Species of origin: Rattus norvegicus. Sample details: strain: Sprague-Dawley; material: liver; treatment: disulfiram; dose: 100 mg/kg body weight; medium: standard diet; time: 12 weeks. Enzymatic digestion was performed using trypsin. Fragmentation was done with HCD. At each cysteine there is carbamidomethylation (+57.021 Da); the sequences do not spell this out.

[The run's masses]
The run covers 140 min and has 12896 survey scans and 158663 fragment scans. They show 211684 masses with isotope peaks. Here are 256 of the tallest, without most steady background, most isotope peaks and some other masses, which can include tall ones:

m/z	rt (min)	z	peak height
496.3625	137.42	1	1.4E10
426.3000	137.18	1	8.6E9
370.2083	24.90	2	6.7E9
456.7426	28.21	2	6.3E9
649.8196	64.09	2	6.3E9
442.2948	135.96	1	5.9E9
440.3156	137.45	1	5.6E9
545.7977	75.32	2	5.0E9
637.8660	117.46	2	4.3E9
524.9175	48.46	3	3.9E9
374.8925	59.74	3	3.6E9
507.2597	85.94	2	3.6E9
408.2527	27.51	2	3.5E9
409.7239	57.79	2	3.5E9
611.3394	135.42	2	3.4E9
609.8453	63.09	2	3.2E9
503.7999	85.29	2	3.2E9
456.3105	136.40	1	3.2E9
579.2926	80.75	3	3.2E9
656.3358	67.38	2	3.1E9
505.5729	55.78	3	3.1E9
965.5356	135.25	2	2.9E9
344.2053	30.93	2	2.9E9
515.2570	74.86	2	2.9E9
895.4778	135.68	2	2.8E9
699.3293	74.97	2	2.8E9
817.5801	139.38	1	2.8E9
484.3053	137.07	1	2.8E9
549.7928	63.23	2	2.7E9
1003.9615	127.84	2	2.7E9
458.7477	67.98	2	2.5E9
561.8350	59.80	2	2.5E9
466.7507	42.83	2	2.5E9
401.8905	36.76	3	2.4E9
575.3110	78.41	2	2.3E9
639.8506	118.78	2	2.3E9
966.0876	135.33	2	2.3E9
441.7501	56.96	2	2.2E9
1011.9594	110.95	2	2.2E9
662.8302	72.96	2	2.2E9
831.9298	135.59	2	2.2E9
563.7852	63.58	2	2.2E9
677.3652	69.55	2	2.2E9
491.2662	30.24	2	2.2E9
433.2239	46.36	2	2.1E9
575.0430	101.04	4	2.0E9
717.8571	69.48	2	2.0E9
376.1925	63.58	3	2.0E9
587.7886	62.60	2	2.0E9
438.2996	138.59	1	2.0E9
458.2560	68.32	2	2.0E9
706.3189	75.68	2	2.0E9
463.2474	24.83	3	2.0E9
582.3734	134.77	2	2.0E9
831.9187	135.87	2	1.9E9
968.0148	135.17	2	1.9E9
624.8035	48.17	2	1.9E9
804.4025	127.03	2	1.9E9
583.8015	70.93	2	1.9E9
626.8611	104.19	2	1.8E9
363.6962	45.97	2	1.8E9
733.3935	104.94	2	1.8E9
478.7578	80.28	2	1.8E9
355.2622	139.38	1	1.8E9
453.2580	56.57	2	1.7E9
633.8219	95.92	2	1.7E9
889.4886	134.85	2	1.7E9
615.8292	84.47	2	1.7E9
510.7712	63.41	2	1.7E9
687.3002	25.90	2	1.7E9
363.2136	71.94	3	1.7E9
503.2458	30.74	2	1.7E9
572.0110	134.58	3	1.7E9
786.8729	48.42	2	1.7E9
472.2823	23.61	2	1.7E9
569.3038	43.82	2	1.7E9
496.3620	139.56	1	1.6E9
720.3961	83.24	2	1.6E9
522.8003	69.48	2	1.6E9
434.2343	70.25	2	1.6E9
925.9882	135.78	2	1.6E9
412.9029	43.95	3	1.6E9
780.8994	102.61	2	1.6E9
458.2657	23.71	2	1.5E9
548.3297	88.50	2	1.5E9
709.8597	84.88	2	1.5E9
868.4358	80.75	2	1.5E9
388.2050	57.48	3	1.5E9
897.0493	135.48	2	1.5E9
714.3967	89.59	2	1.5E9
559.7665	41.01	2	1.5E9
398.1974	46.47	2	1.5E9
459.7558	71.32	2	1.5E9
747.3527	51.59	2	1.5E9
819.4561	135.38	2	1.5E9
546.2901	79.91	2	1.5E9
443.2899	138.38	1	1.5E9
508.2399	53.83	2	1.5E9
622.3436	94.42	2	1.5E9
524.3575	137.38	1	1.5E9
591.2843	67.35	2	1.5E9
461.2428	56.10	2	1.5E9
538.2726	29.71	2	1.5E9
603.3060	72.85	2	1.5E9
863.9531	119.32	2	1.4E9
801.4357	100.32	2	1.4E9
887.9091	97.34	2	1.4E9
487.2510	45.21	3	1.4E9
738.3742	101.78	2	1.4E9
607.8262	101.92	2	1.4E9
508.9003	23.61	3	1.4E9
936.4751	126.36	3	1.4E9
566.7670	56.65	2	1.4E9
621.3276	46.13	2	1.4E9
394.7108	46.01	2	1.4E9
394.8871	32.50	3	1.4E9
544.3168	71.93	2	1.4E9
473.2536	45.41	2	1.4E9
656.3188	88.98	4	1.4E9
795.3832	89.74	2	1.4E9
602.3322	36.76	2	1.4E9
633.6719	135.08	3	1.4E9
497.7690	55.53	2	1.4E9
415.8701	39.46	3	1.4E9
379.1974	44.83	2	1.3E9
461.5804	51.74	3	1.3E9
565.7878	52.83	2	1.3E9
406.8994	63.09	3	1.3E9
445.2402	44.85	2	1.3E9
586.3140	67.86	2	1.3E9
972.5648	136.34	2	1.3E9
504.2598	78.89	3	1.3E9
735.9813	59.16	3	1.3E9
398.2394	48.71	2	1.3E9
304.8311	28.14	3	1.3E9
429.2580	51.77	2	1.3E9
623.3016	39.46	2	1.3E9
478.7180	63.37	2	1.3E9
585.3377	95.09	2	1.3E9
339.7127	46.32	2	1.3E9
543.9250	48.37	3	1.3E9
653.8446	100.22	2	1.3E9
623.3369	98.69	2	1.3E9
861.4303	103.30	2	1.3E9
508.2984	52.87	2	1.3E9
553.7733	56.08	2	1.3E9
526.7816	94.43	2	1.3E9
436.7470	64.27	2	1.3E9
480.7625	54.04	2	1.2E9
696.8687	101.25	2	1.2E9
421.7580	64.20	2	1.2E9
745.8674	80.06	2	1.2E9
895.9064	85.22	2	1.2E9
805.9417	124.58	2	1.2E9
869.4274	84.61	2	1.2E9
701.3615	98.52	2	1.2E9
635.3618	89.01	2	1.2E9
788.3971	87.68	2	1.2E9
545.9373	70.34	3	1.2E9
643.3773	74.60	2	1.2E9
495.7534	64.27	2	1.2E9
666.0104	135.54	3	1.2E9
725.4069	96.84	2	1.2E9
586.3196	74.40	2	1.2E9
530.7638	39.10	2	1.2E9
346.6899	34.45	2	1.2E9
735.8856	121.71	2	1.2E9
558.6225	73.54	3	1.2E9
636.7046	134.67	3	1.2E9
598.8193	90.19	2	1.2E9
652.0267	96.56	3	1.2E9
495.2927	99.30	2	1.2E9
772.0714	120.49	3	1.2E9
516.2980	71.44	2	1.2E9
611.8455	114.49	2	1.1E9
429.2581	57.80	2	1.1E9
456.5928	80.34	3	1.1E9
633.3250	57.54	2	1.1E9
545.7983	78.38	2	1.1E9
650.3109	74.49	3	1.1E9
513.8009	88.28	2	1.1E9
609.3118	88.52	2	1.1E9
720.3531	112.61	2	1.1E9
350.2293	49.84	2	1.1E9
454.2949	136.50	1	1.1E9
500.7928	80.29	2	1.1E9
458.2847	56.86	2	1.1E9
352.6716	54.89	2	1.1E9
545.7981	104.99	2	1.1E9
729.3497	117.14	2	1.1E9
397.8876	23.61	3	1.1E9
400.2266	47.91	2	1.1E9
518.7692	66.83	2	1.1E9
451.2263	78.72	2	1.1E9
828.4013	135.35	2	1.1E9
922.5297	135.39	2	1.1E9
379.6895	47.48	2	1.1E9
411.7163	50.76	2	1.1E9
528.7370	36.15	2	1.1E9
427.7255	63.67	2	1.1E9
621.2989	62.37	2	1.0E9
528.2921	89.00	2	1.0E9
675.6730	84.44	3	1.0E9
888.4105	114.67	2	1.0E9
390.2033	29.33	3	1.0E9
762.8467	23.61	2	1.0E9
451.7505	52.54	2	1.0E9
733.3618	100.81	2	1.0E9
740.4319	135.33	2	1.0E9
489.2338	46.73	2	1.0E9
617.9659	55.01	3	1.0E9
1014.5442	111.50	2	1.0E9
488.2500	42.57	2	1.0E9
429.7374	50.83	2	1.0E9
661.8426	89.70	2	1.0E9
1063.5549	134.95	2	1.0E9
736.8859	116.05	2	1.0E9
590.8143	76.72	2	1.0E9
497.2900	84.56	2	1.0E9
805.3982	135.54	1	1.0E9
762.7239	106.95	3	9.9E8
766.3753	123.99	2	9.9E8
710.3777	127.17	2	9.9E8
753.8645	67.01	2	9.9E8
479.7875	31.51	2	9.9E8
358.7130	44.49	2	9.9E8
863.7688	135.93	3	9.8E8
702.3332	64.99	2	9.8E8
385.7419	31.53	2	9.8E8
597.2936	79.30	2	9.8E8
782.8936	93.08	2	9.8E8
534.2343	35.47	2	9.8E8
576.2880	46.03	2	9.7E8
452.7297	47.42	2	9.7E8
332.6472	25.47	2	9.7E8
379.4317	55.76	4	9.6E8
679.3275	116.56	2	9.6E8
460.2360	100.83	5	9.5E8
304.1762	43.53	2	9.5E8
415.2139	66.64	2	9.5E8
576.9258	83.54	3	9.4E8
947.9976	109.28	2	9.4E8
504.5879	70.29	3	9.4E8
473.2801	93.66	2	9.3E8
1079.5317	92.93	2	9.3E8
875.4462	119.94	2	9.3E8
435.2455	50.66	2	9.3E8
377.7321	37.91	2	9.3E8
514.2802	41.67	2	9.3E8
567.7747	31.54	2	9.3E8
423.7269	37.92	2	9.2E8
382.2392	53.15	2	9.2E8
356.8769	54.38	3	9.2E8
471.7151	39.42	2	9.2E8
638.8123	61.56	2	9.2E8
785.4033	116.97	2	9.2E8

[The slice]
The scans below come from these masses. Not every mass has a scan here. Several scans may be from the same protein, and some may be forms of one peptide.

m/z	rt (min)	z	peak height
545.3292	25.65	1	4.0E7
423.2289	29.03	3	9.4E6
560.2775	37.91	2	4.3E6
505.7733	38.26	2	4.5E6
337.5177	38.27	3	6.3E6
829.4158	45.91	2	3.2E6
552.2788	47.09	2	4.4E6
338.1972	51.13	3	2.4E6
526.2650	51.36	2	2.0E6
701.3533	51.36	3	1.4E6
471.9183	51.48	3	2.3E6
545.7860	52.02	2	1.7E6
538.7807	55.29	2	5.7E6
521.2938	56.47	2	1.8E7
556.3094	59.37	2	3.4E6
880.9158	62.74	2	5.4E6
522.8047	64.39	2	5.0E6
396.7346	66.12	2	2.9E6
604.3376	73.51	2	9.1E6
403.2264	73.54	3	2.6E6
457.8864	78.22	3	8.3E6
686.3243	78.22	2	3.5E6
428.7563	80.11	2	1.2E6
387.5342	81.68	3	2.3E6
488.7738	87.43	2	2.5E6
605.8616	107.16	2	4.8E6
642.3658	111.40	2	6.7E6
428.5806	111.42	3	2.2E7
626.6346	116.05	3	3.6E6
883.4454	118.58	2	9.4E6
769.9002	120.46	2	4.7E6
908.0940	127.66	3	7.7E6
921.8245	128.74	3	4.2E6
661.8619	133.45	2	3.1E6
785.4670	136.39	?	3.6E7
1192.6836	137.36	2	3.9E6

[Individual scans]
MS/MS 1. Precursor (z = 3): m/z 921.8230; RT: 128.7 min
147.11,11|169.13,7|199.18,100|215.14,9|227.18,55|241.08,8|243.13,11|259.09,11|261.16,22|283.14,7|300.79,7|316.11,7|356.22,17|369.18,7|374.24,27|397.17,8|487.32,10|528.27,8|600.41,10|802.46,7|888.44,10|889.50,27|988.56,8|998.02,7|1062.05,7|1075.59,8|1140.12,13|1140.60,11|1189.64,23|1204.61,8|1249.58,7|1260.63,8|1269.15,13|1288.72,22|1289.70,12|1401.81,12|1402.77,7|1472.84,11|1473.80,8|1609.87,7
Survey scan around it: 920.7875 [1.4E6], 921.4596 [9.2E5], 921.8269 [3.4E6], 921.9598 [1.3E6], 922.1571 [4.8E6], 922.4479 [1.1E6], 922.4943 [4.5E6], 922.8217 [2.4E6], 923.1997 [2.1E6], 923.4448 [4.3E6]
Candidates, best first:
* LIEEGVQNAEAHAIVNSVSSDLILNK	99%
Source protein: Poly [ADP-ribose] polymerase (Parp14, F1LZ05)
Peaks accounted for: y1 = 147.11; a2 = 199.18; internal IE-CO = 215.14; b2 = 227.18; internal EE-H2O = 241.08; internal IE = 243.13; internal EE = 259.09; y2 = 261.16; internal EEG = 316.11; b3 = 356.22; y3 = 374.24; y4 = 487.32; y5 = 600.41; y7 = 802.46; b17(2+) = 888.44; y8 = 889.50; y9 = 988.56; y19(2+) = 998.02; y20(2+) = 1062.05; y10 = 1075.59; y22(2+) = 1140.12; y11 = 1189.64; y23(2+) = 1204.61; y24-NH3(2+) = 1260.63; y24(2+) = 1269.15; y12 = 1288.72; y13 = 1401.81; y14 = 1472.84; y15 = 1609.87

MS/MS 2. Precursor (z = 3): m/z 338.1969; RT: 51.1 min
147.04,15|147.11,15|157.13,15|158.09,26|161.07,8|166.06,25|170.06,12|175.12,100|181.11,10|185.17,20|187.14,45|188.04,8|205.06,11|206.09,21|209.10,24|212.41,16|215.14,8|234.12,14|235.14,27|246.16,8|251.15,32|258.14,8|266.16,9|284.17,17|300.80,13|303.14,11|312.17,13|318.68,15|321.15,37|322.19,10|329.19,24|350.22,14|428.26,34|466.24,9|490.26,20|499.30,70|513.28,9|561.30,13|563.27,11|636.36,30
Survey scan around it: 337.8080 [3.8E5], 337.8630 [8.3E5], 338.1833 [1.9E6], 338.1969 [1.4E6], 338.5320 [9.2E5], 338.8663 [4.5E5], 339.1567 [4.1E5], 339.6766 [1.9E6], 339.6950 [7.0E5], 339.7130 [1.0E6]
Candidates, best first:
* YVIHAVGPR as its M+1 isotope	99%
Source protein: Poly [ADP-ribose] polymerase (Parp14, F1LZ05)
Peaks accounted for: y1-NH3 = 158.09; y1 = 175.12; internal HA-CO = 181.11; internal HA = 209.10; a2 = 235.14; internal IH = 251.15; y3-NH3 = 312.17; y6(2+) = 318.68; internal IHA = 322.19; y3 = 329.19; y4 = 428.26; y5 = 499.30; b4 = 513.28; y6 = 636.36

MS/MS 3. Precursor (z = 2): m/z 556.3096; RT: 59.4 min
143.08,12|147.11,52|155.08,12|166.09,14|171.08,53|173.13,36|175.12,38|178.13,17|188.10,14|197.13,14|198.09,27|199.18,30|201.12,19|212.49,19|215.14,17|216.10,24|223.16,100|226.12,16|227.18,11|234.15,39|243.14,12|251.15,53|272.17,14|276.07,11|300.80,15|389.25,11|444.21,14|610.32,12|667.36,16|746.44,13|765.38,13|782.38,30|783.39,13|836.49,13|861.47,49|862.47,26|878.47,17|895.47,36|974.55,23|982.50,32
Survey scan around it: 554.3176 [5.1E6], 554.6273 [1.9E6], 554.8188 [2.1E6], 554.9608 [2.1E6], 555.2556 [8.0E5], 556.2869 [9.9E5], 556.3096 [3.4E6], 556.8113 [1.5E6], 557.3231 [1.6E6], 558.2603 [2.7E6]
Candidates, best first:
* HIDGLAGTLSK	99%
Source protein: Poly [ADP-ribose] polymerase (Parp14, F1LZ05)
Peaks accounted for: y1 = 147.11; a2 = 223.16; y2 = 234.15; b2 = 251.15; y8 = 746.44; b8 = 765.38; y9 = 861.47; b9 = 878.47; y10 = 974.55

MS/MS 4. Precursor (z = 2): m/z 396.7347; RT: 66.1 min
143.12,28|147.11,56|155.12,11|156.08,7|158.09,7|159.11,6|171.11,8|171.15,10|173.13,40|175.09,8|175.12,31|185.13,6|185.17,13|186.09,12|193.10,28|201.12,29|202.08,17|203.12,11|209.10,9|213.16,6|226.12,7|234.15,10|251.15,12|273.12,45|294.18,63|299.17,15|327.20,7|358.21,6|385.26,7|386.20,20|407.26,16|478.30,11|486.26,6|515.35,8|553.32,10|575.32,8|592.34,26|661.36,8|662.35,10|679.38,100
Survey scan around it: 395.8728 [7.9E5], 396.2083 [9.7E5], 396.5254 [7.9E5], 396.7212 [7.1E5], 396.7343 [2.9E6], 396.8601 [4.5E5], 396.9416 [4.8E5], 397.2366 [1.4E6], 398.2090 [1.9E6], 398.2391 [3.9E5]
Candidates, best first:
* LSNALFK	99%
Source protein: Poly [ADP-ribose] polymerase (Parp14, F1LZ05)
Peaks accounted for: y1 = 147.11; internal NA-CO = 158.09; a2 = 173.13; internal AL = 185.13; internal NA = 186.09; b2 = 201.12; internal SN = 202.08; internal SNA = 273.12; y2 = 294.18; internal NAL = 299.17; a4 = 358.21; b4 = 386.20; y3 = 407.26; y4 = 478.30; y5-NH3 = 575.32; y5 = 592.34; y6-H2O = 661.36; y6-NH3 = 662.35; y6 = 679.38

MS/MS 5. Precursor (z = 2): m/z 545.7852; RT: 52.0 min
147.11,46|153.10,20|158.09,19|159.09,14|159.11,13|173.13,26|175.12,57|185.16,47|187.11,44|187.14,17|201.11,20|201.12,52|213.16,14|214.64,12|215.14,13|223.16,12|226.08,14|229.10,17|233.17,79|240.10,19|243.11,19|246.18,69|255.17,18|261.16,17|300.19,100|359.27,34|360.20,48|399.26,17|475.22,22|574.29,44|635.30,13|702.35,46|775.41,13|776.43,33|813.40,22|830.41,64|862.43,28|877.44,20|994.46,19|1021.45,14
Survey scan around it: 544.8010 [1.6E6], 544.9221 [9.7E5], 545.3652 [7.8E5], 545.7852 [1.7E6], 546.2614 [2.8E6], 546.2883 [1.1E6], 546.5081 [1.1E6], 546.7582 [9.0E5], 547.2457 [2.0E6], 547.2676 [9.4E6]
Candidates, best first:
* FLQQVDGQR	99%
Source protein: Poly [ADP-ribose] polymerase (Parp14, F1LZ05)
Peaks accounted for: y1-NH3 = 158.09; y1 = 175.12; a2 = 233.17; b2 = 261.16; y3 = 360.20; y4 = 475.22; y5 = 574.29; y6 = 702.35; y7 = 830.41

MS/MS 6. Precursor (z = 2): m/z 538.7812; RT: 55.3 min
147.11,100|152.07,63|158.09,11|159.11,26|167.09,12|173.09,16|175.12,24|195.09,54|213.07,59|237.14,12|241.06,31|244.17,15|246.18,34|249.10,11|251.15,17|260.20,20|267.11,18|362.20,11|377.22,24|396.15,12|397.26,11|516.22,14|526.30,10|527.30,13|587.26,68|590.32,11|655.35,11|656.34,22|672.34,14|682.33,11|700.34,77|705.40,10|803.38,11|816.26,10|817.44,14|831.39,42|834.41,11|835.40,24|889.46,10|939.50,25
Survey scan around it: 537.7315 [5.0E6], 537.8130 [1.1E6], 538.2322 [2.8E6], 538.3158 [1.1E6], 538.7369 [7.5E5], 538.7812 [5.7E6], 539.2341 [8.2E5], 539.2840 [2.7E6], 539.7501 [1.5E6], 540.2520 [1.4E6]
Candidates, best first:
* HGSYAAIMVK	99%
Source protein: Poly [ADP-ribose] polymerase (Parp14, F1LZ05)
Peaks accounted for: y1 = 147.11; a2 = 167.09; b2 = 195.09; y2 = 246.18; y3 = 377.22; b5 = 516.22; b6 = 587.26; a7 = 672.34; b7-H2O = 682.33; b7 = 700.34; b8 = 831.39; y9 = 939.50

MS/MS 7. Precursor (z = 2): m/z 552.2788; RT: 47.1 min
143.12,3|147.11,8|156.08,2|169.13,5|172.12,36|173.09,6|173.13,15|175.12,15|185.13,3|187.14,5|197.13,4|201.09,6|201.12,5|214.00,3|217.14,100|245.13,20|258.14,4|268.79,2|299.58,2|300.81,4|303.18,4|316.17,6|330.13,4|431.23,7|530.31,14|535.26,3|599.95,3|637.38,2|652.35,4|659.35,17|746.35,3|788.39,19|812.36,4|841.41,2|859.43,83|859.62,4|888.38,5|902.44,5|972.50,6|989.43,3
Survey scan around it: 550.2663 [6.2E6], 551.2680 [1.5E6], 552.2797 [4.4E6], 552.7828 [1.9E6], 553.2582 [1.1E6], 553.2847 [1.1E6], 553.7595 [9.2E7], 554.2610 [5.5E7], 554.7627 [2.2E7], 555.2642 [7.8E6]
Candidates, best first:
* MIAEEVQQR	99%
Source protein: L-2-hydroxyglutarate dehydrogenase, mitochondrial (L2hgdh, D3ZVS2)
Peaks accounted for: internal AE-CO = 173.09; y1 = 175.12; internal IA = 185.13; internal AE = 201.09; a2 = 217.14; b2 = 245.13; y2 = 303.18; b3 = 316.17; internal AEE = 330.13; y3 = 431.23; y4 = 530.31; y5 = 659.35; y6 = 788.39; y7-H2O = 841.41; y7 = 859.43; y8 = 972.50

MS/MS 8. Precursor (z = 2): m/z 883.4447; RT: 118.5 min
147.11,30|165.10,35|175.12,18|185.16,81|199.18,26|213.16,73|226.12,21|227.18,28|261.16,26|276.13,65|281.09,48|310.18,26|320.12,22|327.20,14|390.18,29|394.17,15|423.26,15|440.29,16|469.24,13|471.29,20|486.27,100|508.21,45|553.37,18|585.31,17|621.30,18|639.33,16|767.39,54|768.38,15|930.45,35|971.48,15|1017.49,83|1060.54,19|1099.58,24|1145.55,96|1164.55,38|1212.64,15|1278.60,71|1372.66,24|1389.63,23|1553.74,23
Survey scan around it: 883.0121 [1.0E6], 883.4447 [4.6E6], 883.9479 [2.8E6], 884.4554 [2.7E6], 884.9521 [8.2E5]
Candidates, best first:
* LVFQNFSYGASEIYK	99%
Source protein: L-2-hydroxyglutarate dehydrogenase, mitochondrial (L2hgdh, D3ZVS2)
Peaks accounted for: y1 = 147.11; a2 = 185.16; b2 = 213.16; internal FQ = 276.13; y2 = 310.18; internal FQN = 390.18; y3 = 423.26; y5 = 639.33; y7 = 767.39; y8 = 930.45; y9 = 1017.49; y10 = 1164.55; y11 = 1278.60; y12-NH3 = 1389.63; y13 = 1553.74

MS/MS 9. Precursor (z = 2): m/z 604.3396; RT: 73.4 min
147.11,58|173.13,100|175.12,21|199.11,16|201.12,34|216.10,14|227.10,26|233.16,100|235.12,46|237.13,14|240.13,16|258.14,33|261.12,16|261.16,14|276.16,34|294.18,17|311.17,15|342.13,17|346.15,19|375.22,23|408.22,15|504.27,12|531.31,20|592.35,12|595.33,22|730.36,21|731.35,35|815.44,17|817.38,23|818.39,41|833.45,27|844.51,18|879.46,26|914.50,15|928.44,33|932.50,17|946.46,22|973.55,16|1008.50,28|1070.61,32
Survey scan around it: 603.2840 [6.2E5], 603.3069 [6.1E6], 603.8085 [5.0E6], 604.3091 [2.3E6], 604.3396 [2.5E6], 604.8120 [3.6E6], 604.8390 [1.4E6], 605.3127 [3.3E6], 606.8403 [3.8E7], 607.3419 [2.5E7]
Candidates, best first:
* HPELSIGVVEK	99%
Source protein: L-2-hydroxyglutarate dehydrogenase, mitochondrial (L2hgdh, D3ZVS2)
Peaks accounted for: y1 = 147.11; b2 = 235.12; y2-H2O = 258.14; y2 = 276.16; b3-H2O = 346.15; y3 = 375.22; b8-H2O(2+) = 408.22; y5 = 531.31; prec-H2O(2+) = 595.33; b8-H2O = 815.44; b8 = 833.45; y8 = 844.51; b9-H2O = 914.50; b9 = 932.50; y9 = 973.55; y10 = 1070.61

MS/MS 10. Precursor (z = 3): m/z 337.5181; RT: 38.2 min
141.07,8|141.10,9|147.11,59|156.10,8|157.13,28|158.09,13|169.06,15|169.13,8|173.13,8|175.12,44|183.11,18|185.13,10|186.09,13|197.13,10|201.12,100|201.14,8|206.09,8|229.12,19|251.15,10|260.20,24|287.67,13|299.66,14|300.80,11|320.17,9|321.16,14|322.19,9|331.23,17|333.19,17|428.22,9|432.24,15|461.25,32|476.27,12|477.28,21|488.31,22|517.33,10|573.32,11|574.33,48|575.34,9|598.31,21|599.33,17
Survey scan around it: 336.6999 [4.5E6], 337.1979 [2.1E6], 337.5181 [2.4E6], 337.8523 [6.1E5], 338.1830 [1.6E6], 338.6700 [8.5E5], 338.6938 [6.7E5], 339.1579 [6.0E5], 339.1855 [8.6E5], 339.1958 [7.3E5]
Candidates, best first:
* DLALHQTGR	98%
Source protein: L-2-hydroxyglutarate dehydrogenase, mitochondrial (L2hgdh, D3ZVS2)
Peaks accounted for: y1-NH3 = 158.09; y1 = 175.12; a2 = 201.12; b2 = 229.12; y5(2+) = 299.66; internal ALH = 322.19; y3 = 333.19; y4 = 461.25; y5 = 598.31

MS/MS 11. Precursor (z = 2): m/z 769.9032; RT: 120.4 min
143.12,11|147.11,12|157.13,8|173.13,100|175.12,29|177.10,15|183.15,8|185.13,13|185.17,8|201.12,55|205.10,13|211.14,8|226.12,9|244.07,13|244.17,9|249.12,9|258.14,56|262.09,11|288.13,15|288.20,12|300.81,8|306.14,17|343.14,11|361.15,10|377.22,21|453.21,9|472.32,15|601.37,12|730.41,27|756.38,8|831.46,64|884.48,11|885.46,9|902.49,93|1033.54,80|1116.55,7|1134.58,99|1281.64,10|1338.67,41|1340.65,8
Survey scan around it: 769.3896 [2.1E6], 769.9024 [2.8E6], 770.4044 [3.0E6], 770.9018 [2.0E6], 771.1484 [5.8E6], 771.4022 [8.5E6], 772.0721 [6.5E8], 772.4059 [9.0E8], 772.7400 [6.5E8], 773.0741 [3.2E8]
Candidates, best first:
* SLGFTMATEEAIIR	90%
Source protein: Major vault protein (Mvp, A6I9J8)
Peaks accounted for: internal AI-CO = 157.13; a2 = 173.13; y1 = 175.12; internal GF-CO = 177.10; internal AI = 185.13; b2 = 201.12; internal GF = 205.10; internal FT = 249.12; b3 = 258.14; internal GFT-H2O = 288.13; y2 = 288.20; internal GFT = 306.14; y4 = 472.32; y5 = 601.37; y6 = 730.41; y7 = 831.46; y8-H2O = 884.48; y8-NH3 = 885.46; y8 = 902.49; y9 = 1033.54; y10 = 1134.58; y12 = 1338.67

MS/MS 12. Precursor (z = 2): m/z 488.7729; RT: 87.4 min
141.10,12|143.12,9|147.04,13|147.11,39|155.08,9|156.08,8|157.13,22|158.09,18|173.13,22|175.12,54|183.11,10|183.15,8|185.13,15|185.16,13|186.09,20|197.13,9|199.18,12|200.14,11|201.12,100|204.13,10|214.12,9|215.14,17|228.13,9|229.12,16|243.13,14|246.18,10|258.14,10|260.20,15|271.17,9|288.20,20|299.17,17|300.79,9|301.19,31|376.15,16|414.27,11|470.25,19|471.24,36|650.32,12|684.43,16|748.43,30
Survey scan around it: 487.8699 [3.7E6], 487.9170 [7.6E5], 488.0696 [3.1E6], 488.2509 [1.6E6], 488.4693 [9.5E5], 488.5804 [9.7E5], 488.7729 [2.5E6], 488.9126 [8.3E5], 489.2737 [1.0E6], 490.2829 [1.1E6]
Candidates, best first:
* DIM[Oxidation]EVILK	99%
Source protein: L-2-hydroxyglutarate dehydrogenase, mitochondrial (L2hgdh, D3ZVS2)
Peaks accounted for: y1 = 147.11; a2 = 201.12; b2 = 229.12; y2 = 260.20; b3 = 376.15; y6-CH4SO = 684.43; y6 = 748.43

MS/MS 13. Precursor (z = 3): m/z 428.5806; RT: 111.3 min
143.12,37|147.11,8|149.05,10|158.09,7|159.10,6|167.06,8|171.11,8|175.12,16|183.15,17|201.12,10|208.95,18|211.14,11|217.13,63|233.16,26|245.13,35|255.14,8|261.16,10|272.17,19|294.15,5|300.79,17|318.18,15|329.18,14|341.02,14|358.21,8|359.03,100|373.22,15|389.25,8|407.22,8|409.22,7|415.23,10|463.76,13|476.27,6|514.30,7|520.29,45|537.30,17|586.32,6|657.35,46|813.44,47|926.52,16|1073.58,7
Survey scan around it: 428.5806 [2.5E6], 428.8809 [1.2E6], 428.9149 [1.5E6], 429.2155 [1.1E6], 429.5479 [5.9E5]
Candidates, best first:
* LPFLGVHFTPR	99%
Source protein: L-2-hydroxyglutarate dehydrogenase, mitochondrial (L2hgdh, D3ZVS2)
Peaks accounted for: internal LG-CO = 143.12; y1-NH3 = 158.09; internal LG = 171.11; y1 = 175.12; a2 = 183.15; b2 = 211.14; internal PF-CO = 217.13; internal FL-CO = 233.16; internal PF = 245.13; y2-NH3 = 255.14; internal FL = 261.16; y2 = 272.17; internal GVH = 294.15; internal FLG = 318.18; y5(2+) = 329.18; b3 = 358.21; y3 = 373.22; y7(2+) = 407.22; internal PFLG = 415.23; y8(2+) = 463.76; internal PFLGV = 514.30; y4 = 520.29; y9(2+) = 537.30; y5 = 657.35; y7 = 813.44; y8 = 926.52; y9 = 1073.58

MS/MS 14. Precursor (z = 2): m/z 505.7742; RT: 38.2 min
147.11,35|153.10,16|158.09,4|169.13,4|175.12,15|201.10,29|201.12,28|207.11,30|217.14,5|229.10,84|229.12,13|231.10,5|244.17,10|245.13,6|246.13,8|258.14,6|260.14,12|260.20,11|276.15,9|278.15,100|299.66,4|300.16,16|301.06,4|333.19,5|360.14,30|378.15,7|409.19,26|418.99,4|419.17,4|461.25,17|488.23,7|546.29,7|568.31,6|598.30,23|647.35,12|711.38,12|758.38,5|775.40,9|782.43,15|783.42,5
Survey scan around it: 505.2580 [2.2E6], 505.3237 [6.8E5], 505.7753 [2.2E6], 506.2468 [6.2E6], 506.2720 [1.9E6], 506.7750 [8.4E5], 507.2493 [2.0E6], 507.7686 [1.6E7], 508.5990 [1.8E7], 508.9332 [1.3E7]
Same neutral mass as scan 10, at another charge and at about the same time. Recurring here: that scan's b2, y1, y3, y4, y5 and y5(2+).
Candidates, best first:
* DLALHQTGR	99%
Source protein: L-2-hydroxyglutarate dehydrogenase, mitochondrial (L2hgdh, D3ZVS2)
Peaks accounted for: y1-NH3 = 158.09; y1 = 175.12; a2 = 201.12; b2 = 229.12; y5(2+) = 299.66; b3 = 300.16; y3 = 333.19; y4 = 461.25; y5 = 598.30; y6 = 711.38; y7 = 782.43

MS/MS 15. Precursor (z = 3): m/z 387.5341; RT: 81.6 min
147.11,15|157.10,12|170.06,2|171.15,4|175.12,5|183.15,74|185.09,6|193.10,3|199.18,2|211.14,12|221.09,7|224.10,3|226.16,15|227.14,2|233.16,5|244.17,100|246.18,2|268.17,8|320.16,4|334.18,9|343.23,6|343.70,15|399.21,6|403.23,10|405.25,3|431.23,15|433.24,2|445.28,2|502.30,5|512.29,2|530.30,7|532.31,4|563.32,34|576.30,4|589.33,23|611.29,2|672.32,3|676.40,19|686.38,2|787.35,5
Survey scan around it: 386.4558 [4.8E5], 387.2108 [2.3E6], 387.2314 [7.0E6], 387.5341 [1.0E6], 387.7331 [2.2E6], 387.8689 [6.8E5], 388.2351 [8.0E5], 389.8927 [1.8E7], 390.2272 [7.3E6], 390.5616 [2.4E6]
Candidates, best first:
* FIIDCISHR	90%
Source protein: Poly [ADP-ribose] polymerase (Parp14, F1LZ05)
Peaks accounted for: y1 = 175.12; a2 = 233.16; y3 = 399.21; y4 = 512.29; y5 = 672.32; y6 = 787.35

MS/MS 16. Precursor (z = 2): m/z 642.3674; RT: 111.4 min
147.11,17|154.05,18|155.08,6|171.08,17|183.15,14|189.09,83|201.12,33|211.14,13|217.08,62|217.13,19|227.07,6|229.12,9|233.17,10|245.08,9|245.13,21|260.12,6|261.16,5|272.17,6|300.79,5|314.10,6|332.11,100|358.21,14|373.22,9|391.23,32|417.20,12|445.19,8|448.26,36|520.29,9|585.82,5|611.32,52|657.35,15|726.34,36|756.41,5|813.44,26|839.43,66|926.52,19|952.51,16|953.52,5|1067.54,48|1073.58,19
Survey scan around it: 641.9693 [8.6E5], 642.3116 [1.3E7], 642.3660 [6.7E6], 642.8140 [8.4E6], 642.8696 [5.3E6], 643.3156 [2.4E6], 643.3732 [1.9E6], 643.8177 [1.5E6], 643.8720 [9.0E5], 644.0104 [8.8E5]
The same neutral mass as scan 13, at another charge and at about the same time. Recurring here: scan 13's b3, y2, y3, y4, y5, y7, y8 and y9.
Candidates, best first:
* LPFLGVHFTPR	99%
Source protein: L-2-hydroxyglutarate dehydrogenase, mitochondrial (L2hgdh, D3ZVS2)
Peaks accounted for: a2 = 183.15; b2 = 211.14; y2 = 272.17; b3 = 358.21; y3 = 373.22; y4 = 520.29; y10(2+) = 585.82; y5 = 657.35; y6 = 756.41; y7 = 813.44; y8 = 926.52; y9 = 1073.58
Further peaks fit a co-eluting peptide: SEDILDYGPFK/2 at m/z 642.31, with y1 = 147.11; b2 = 217.08; b3 = 332.11; y3 = 391.23; b4 = 445.19; y4 = 448.26; y5 = 611.32; y6 = 726.34; y7 = 839.43; y8 = 952.51; y9 = 1067.54

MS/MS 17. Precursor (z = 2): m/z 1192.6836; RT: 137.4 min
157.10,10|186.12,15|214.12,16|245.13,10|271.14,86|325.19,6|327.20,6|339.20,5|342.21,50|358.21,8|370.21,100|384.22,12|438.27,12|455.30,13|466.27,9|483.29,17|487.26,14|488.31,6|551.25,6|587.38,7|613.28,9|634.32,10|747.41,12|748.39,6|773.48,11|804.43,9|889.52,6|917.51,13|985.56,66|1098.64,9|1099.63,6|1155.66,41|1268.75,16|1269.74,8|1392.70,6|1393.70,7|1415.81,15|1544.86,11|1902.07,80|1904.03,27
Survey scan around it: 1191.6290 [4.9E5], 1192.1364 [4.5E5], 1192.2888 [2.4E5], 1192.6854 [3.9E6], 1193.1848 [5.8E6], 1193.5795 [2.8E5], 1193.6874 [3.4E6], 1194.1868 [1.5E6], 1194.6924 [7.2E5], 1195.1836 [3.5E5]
Candidates, best first:
* GVNVIPFLEFLGLPDSVVDILK	99%
Source protein: Protein FAM210A (Fam210a, Q5XIJ4)
Peaks accounted for: b2 = 157.10; internal VN-CO = 186.12; internal VN = 214.12; internal PF = 245.13; b3 = 271.14; internal NVI = 327.20; a4 = 342.21; internal IPF = 358.21; b4 = 370.21; a5 = 455.30; b5-NH3 = 466.27; b5 = 483.29; internal PFLE = 487.26; y5 = 587.38; internal PDSVVD = 613.28; internal PFLEF = 634.32; internal PFLEFL = 747.41; y7 = 773.48; y9 = 985.56; y10 = 1098.64; y11 = 1155.66; y12 = 1268.75; y13 = 1415.81; y14 = 1544.86; y17 = 1902.07

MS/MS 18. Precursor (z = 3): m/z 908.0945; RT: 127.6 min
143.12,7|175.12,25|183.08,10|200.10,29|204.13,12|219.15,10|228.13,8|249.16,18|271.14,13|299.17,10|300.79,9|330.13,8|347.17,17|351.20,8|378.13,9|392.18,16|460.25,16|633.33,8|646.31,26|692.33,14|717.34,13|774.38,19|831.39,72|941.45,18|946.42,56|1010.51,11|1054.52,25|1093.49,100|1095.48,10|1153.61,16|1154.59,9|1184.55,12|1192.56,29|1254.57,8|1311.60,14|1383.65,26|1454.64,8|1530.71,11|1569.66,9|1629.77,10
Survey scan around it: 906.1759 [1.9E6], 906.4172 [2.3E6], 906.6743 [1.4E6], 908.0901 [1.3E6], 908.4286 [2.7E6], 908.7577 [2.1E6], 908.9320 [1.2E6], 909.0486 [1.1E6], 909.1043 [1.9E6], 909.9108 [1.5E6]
Candidates, best first:
* AQALDRDGNLVDDFVFDGGAGEIGDR	99%
Source protein: L-2-hydroxyglutarate dehydrogenase, mitochondrial (L2hgdh, D3ZVS2)
Peaks accounted for: y1 = 175.12; b2-NH3 = 183.08; b2 = 200.10; internal NL = 228.13; b3 = 271.14; internal VDD = 330.13; y3 = 347.17; internal DDF = 378.13; y4 = 460.25; y6 = 646.31; b13(2+) = 692.33; y7 = 717.34; y8 = 774.38; y9 = 831.39; b9 = 941.45; y10 = 946.42; b10 = 1054.52; y11 = 1093.49; b11 = 1153.61; y12 = 1192.56; b13 = 1383.65; y14 = 1454.64; b14 = 1530.71; y15 = 1569.66; b15 = 1629.77

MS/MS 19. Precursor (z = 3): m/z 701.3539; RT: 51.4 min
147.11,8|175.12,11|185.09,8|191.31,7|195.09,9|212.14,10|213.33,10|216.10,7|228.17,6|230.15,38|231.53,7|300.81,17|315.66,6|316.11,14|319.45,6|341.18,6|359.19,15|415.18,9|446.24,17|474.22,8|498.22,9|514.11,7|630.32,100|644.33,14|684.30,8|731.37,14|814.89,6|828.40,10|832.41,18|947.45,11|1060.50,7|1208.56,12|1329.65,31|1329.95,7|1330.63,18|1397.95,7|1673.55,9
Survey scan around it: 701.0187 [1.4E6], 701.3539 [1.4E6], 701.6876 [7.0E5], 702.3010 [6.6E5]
Candidates, best first:
* TKEDAVKPGDLDTTPSPSSR as its M+1 isotope	99%
Source protein: Poly [ADP-ribose] polymerase (Parp14, F1LZ05)
Peaks accounted for: y1 = 175.12; internal PS = 185.09; b2-H2O = 212.14; internal VK = 228.17; b2 = 230.15; y6(2+) = 315.66; internal EDA = 316.11; b3-H2O = 341.18; b3 = 359.19; internal EDAV = 415.18; y4 = 446.24; b4 = 474.22; internal PGDLD = 498.22; y6 = 630.32; b6 = 644.33; y7 = 731.37; b16(2+) = 828.40; y8 = 832.41; y9 = 947.45; y13 = 1329.65

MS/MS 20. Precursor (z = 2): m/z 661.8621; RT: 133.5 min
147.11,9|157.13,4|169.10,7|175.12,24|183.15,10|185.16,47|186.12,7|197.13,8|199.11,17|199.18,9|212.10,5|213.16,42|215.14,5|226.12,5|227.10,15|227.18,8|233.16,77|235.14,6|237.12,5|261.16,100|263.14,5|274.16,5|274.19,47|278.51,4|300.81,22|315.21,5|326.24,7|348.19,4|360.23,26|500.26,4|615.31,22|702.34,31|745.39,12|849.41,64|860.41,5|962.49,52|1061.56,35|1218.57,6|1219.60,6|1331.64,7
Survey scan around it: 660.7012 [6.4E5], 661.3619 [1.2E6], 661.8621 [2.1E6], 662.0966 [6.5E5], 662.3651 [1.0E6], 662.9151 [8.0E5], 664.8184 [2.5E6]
Candidates, best first:
* FLVLFSPEDVR as its M+1 isotope	99%
Source protein: Poly [ADP-ribose] polymerase (Parp14, F1LZ05)
Peaks accounted for: y1 = 175.12; internal LV-CO = 185.16; internal PE-CO = 199.11; internal LV = 213.16; internal PE = 227.10; a2 = 233.16; b2 = 261.16; y2 = 274.19; internal LVL = 326.24; internal LFS = 348.19; b3 = 360.23; y5 = 615.31; y6 = 702.34; y7 = 849.41; y8 = 962.49; y9 = 1061.56

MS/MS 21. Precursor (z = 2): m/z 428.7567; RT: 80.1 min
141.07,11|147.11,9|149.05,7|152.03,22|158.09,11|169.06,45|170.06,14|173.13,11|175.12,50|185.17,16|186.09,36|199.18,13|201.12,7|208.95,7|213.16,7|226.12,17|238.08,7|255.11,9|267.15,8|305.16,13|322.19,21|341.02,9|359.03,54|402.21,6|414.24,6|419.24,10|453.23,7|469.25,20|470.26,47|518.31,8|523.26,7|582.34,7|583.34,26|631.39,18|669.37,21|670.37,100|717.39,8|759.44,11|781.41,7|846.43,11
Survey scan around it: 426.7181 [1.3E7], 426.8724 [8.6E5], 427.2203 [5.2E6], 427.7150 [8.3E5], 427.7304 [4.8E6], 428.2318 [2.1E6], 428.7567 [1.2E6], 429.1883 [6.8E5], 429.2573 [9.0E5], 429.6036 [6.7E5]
Candidates, best first:
* PQIVPFR	99%
Source protein: L-2-hydroxyglutarate dehydrogenase, mitochondrial (L2hgdh, D3ZVS2)
Peaks accounted for: y1-NH3 = 158.09; y1 = 175.12; b2 = 226.12; y2-NH3 = 305.16; y2 = 322.19; y3-NH3 = 402.21; y3 = 419.24; y4 = 518.31; y5 = 631.39; y6 = 759.44

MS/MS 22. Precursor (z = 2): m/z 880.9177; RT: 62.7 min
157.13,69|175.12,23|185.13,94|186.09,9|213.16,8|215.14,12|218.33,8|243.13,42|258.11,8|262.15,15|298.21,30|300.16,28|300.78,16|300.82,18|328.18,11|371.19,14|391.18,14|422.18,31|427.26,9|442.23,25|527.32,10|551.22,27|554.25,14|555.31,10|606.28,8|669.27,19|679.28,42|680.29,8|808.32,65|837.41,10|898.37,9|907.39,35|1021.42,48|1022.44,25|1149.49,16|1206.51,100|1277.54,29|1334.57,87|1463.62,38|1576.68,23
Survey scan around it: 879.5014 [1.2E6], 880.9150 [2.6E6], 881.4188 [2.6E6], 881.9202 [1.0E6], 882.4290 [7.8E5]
Candidates, best first:
* AILEGAGQNVEQECSR	99%
Source protein: Poly [ADP-ribose] polymerase (Parp14, F1LZ05)
Peaks accounted for: a2 = 157.13; y1 = 175.12; b2 = 185.13; internal GQ = 186.09; internal LE-CO = 215.14; internal LE = 243.13; internal EQ = 258.11; y2 = 262.15; b3 = 298.21; internal LEG = 300.16; internal LEGA = 371.19; y3 = 422.18; b4 = 427.26; y4 = 551.22; b6 = 555.31; y5 = 679.28; y6 = 808.32; b9-NH3 = 837.41; y7 = 907.39; y8 = 1021.42; y9 = 1149.49; y10 = 1206.51; y11 = 1277.54; y12 = 1334.57; y13 = 1463.62; y14 = 1576.68

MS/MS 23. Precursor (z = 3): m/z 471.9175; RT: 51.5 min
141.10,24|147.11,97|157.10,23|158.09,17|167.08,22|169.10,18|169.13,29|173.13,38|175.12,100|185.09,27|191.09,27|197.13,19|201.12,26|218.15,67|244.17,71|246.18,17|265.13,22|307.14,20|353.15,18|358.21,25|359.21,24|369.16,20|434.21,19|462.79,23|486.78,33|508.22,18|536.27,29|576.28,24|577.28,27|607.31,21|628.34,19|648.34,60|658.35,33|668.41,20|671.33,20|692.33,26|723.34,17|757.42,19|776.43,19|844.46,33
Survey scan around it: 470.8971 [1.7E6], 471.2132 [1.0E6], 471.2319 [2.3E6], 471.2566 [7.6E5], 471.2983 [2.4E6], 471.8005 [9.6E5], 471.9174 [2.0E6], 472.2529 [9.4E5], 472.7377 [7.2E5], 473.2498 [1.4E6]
Candidates, best first:
* EGSPAPVKPSVMSK	65%
Source protein: Poly [ADP-ribose] polymerase (Parp14, F1LZ05), if the peptide is right
Peaks accounted for: y1 = 147.11; b4-H2O = 353.15; y9(2+) = 486.78; y6 = 648.34; y7 = 776.43

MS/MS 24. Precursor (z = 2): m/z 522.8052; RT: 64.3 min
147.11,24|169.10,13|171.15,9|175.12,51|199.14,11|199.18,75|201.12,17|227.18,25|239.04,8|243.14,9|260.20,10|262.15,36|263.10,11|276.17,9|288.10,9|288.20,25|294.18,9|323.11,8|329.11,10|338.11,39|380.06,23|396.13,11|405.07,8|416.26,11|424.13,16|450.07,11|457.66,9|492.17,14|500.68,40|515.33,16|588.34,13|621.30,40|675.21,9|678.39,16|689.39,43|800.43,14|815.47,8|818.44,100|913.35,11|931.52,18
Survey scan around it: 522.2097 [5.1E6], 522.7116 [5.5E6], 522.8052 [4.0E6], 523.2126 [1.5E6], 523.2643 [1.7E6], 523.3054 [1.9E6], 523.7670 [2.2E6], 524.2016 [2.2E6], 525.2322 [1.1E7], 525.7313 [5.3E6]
Candidates, best first:
* LLETTNVVR	99%
Source protein: Poly [ADP-ribose] polymerase (Parp14, F1LZ05)
Peaks accounted for: internal VV-CO = 171.15; y1 = 175.12; internal VV = 199.14; a2 = 199.18; b2 = 227.18; internal LE = 243.14; y5 = 588.34; y6 = 689.39; y7-H2O = 800.43; y7 = 818.44; y8 = 931.52

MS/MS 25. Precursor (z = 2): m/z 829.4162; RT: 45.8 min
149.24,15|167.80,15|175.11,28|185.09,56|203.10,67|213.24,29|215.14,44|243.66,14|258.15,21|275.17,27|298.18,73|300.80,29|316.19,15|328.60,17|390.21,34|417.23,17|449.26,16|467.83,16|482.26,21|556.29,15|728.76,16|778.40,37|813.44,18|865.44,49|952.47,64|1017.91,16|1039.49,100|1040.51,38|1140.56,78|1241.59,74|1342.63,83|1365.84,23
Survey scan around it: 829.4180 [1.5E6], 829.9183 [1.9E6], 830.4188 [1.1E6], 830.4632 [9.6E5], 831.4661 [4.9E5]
Candidates, best first:
* TTITTTSSSSTTVGSAR	99%
Source protein: Myeloid-associated differentiation marker (Myadm, Q6VBQ5)
Peaks accounted for: a2 = 175.11; b2-H2O = 185.09; b2 = 203.10; internal TI = 215.14; internal TVG = 258.15; b3-H2O = 298.18; b3 = 316.19; y4 = 390.21; b4 = 417.23; y8 = 778.40; y9 = 865.44; y10 = 952.47; y11 = 1039.49; y12 = 1140.56; y13 = 1241.59; y14 = 1342.63

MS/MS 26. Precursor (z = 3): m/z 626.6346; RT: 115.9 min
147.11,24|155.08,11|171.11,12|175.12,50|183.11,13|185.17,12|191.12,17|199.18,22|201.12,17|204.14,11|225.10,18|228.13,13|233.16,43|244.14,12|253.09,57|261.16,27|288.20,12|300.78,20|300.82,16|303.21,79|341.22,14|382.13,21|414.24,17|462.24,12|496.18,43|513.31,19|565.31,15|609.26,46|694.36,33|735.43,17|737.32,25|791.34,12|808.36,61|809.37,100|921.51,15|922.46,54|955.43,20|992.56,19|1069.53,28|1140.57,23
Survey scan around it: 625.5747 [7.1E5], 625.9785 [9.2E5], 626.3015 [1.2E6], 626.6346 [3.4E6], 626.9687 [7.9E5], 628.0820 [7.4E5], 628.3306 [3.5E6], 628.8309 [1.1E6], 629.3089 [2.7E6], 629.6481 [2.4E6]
Candidates, best first:
* DHENIQAFLDEFDKR as its M+1 isotope	99%
Source protein: Poly [ADP-ribose] polymerase (Parp14, F1LZ05)
Peaks accounted for: y1 = 175.12; a2 = 225.10; internal NI = 228.13; internal FL-CO = 233.16; b2 = 253.09; internal FL = 261.16; y2 = 303.21; b3 = 382.13; b4 = 496.18; y4 = 565.31; b5 = 609.26; y5 = 694.36; b6 = 737.32; b7-NH3 = 791.34; b7 = 808.36; y6 = 809.37; y7 = 922.46; b8 = 955.43; y8 = 1069.53; y9 = 1140.57

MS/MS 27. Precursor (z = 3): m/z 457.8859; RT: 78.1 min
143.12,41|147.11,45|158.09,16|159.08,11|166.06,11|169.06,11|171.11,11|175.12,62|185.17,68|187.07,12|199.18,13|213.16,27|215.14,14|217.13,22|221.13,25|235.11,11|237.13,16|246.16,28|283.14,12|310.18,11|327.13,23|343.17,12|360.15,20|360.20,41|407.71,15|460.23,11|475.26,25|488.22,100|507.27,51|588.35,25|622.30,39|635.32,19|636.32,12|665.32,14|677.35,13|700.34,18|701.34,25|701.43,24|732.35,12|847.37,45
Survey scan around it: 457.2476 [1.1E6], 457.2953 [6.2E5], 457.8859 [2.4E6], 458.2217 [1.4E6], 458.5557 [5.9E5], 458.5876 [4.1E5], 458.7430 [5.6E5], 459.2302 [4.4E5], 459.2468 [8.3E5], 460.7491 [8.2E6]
Candidates, best first:
* EGYRPFDFNAR	99%
Source protein: L-2-hydroxyglutarate dehydrogenase, mitochondrial (L2hgdh, D3ZVS2)
Peaks accounted for: y1-NH3 = 158.09; a2 = 159.08; b2-H2O = 169.06; y1 = 175.12; b2 = 187.07; y2 = 246.16; y3-NH3 = 343.17; internal PFD = 360.15; y3 = 360.20; b4-H2O = 488.22; y4 = 507.27; y5 = 622.30; b6-H2O = 732.35; b7-H2O = 847.37

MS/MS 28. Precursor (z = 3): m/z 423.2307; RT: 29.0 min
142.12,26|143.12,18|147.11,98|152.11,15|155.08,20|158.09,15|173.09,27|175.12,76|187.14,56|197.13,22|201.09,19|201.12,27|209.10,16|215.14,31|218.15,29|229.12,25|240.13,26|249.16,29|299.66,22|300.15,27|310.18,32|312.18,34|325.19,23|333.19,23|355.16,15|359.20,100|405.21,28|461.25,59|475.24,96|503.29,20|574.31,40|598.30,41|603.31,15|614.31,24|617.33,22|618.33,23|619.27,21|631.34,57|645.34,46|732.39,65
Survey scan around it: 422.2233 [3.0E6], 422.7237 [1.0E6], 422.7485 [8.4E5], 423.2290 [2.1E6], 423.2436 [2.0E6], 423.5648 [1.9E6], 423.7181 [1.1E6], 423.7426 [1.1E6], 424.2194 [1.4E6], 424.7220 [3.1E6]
Relative to scan 14, this peptide measures about 257.14 Da heavier. The peaks in common include scan 14's y1, y3, y4, y5 and y5(2+).
Candidates, best first:
* EKDLALHQTGR	90%
Source protein: L-2-hydroxyglutarate dehydrogenase, mitochondrial (L2hgdh, D3ZVS2)
Peaks accounted for: y1-NH3 = 158.09; y1 = 175.12; b2-H2O = 240.13; y5(2+) = 299.66; y3 = 333.19; b3-H2O = 355.16; y4 = 461.25; y5 = 598.30

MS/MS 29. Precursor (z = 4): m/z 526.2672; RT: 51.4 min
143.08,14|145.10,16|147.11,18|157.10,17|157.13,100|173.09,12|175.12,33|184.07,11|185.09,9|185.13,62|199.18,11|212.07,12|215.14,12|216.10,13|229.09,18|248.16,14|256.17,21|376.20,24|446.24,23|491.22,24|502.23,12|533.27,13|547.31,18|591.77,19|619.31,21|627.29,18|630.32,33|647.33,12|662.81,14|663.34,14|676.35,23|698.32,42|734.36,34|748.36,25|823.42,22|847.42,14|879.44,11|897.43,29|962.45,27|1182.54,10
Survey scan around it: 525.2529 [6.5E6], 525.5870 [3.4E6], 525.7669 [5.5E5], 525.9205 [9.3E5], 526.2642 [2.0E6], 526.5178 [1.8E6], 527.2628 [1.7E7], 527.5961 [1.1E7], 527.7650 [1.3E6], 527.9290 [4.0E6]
Candidates, best first:
* TKEDAVKPGDLDTTPSPSSR as its M+1 isotope	60%
Source protein: Poly [ADP-ribose] polymerase (Parp14, F1LZ05), if the peptide is right
Peaks accounted for: y1 = 175.12; y4 = 446.24; y5 = 533.27; b6-NH3 = 627.29; y6 = 630.32

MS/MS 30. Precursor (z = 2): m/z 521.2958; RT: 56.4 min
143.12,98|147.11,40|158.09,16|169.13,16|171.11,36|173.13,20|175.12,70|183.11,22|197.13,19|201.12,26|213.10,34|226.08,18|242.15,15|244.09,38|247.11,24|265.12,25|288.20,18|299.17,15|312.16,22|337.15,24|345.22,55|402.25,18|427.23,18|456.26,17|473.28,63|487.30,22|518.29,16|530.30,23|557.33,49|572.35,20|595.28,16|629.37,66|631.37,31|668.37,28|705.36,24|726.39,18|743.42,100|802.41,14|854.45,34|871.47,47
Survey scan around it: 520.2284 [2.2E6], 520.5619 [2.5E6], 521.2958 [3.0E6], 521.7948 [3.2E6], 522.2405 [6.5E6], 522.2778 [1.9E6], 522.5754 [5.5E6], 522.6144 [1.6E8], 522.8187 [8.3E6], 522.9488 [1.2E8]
Candidates, best first:
* GLQNGVQGLR	99%
Source protein: L-2-hydroxyglutarate dehydrogenase, mitochondrial (L2hgdh, D3ZVS2)
Peaks accounted for: a2 = 143.12; y1-NH3 = 158.09; b2 = 171.11; y1 = 175.12; internal LQ = 242.15; y2 = 288.20; b3 = 299.17; y3 = 345.22; y4-NH3 = 456.26; y4 = 473.28; y5 = 572.35; y6 = 629.37; y7-NH3 = 726.39; y7 = 743.42; y8-NH3 = 854.45; y8 = 871.47

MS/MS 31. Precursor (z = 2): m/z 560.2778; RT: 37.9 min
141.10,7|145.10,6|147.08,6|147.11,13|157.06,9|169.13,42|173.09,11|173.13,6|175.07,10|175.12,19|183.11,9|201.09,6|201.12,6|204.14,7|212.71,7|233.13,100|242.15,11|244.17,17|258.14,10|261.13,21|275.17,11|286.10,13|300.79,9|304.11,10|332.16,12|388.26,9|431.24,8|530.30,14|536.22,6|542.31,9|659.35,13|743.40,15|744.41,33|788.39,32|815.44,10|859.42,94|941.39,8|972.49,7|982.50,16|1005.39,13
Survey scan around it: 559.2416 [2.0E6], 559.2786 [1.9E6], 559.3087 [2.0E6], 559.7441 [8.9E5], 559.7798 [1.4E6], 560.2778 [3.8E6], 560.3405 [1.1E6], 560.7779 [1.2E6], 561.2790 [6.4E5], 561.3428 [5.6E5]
Compared with scan 7, the neutral mass is about 16.00 Da heavier. Shared peaks include that scan's y1, y3, y4, y5, y6 and y7. Moved by the same mass: that scan's b2 to 261.13, b3 to 332.16.
Candidates, best first:
* M[Oxidation]IAEEVQQR	99%
Source protein: L-2-hydroxyglutarate dehydrogenase, mitochondrial (L2hgdh, D3ZVS2)
Peaks accounted for: internal AE-CO = 173.09; y1 = 175.12; internal AE = 201.09; a2 = 233.13; b2 = 261.13; b3 = 332.16; y3 = 431.24; y4 = 530.30; y5 = 659.35; y6 = 788.39; y7 = 859.42

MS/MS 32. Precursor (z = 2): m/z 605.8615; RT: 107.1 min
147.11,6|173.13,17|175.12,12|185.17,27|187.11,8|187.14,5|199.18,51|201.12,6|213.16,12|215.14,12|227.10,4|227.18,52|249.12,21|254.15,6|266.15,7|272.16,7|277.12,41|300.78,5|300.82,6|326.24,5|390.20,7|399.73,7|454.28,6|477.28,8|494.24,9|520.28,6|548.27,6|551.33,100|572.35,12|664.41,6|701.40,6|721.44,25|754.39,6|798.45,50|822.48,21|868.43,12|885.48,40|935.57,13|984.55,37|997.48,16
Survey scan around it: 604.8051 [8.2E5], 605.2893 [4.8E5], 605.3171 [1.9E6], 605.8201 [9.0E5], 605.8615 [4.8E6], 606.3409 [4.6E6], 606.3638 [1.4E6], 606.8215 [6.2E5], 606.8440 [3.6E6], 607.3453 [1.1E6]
Candidates, best first:
* LLVSPEGLNIR	99%
Source protein: Poly [ADP-ribose] polymerase (Parp14, F1LZ05)
Peaks accounted for: y1 = 175.12; a2 = 199.18; b2 = 227.18; b3 = 326.24; y7(2+) = 399.73; y5 = 572.35; y6 = 701.40; y7 = 798.45; y8 = 885.48; y9 = 984.55
Further peaks fit a co-eluting peptide: VLENFLTMSR/2 at m/z 605.32, with b2 = 213.16; y4 = 494.24; y6 = 754.39; y7 = 868.43; y8 = 997.48

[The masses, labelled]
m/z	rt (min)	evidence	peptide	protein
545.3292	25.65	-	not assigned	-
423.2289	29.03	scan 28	EKDLALHQTGR	L2hgdh
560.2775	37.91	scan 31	M[Oxidation]IAEEVQQR	L2hgdh
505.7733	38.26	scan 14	DLALHQTGR	L2hgdh
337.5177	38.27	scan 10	DLALHQTGR	L2hgdh
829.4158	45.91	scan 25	TTITTTSSSSTTVGSAR	Myadm
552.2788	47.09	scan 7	MIAEEVQQR	L2hgdh
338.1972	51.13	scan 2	YVIHAVGPR as its M+1 isotope	Parp14
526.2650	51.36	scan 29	TKEDAVKPGDLDTTPSPSSR as its M+1 isotope (uncertain)	Parp14, if the peptide is right
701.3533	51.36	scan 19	TKEDAVKPGDLDTTPSPSSR as its M+1 isotope	Parp14
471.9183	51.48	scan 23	EGSPAPVKPSVMSK (uncertain)	Parp14, if the peptide is right
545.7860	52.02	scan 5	FLQQVDGQR	Parp14
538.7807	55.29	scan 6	HGSYAAIMVK	Parp14
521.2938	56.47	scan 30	GLQNGVQGLR	L2hgdh
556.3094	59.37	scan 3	HIDGLAGTLSK	Parp14
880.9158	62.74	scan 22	AILEGAGQNVEQECSR	Parp14
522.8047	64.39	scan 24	LLETTNVVR	Parp14
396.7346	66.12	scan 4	LSNALFK	Parp14
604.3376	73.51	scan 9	HPELSIGVVEK	L2hgdh
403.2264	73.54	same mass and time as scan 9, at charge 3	HPELSIGVVEK	L2hgdh
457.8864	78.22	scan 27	EGYRPFDFNAR	L2hgdh
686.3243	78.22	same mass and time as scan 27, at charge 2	EGYRPFDFNAR	L2hgdh
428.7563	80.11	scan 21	PQIVPFR	L2hgdh
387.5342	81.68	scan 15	FIIDCISHR	Parp14
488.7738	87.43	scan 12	DIM[Oxidation]EVILK	L2hgdh
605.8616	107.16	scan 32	LLVSPEGLNIR	Parp14
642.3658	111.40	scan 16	LPFLGVHFTPR	L2hgdh
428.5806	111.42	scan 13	LPFLGVHFTPR	L2hgdh
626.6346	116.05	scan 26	DHENIQAFLDEFDKR as its M+1 isotope	Parp14
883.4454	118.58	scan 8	LVFQNFSYGASEIYK	L2hgdh
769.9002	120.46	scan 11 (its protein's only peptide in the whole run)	SLGFTMATEEAIIR	Mvp (rests on one peptide)
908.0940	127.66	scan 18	AQALDRDGNLVDDFVFDGGAGEIGDR	L2hgdh
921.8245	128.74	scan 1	LIEEGVQNAEAHAIVNSVSSDLILNK	Parp14
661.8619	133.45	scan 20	FLVLFSPEDVR as its M+1 isotope	Parp14
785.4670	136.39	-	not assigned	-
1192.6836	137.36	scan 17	GVNVIPFLEFLGLPDSVVDILK	Fam210a

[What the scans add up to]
- Scans 1, 2, 3, 4, 5, 6, 15, 19, 20, 22, 24, 26 and 32: 13 peptides of Poly [ADP-ribose] polymerase (Parp14, F1LZ05). These scans cover residues 54-64, 110-129, 200-208, 219-227, 538-553, 618-627, 820-830, 867-875, 994-1030, 1163-1177 and 1248-1263 of its 1787 residues. Scans 23 and 29 may belong here too.
- Scans 7, 8, 9, 10, 12, 13, 14, 16, 18, 21, 27, 28, 30 and 31: 11 peptides of L-2-hydroxyglutarate dehydrogenase, mitochondrial (L2hgdh, D3ZVS2). These scans cover residues 71-92, 156-165, 276-282, 308-318, 336-354, 368-382, 414-439 and 460-468 of its 471 residues.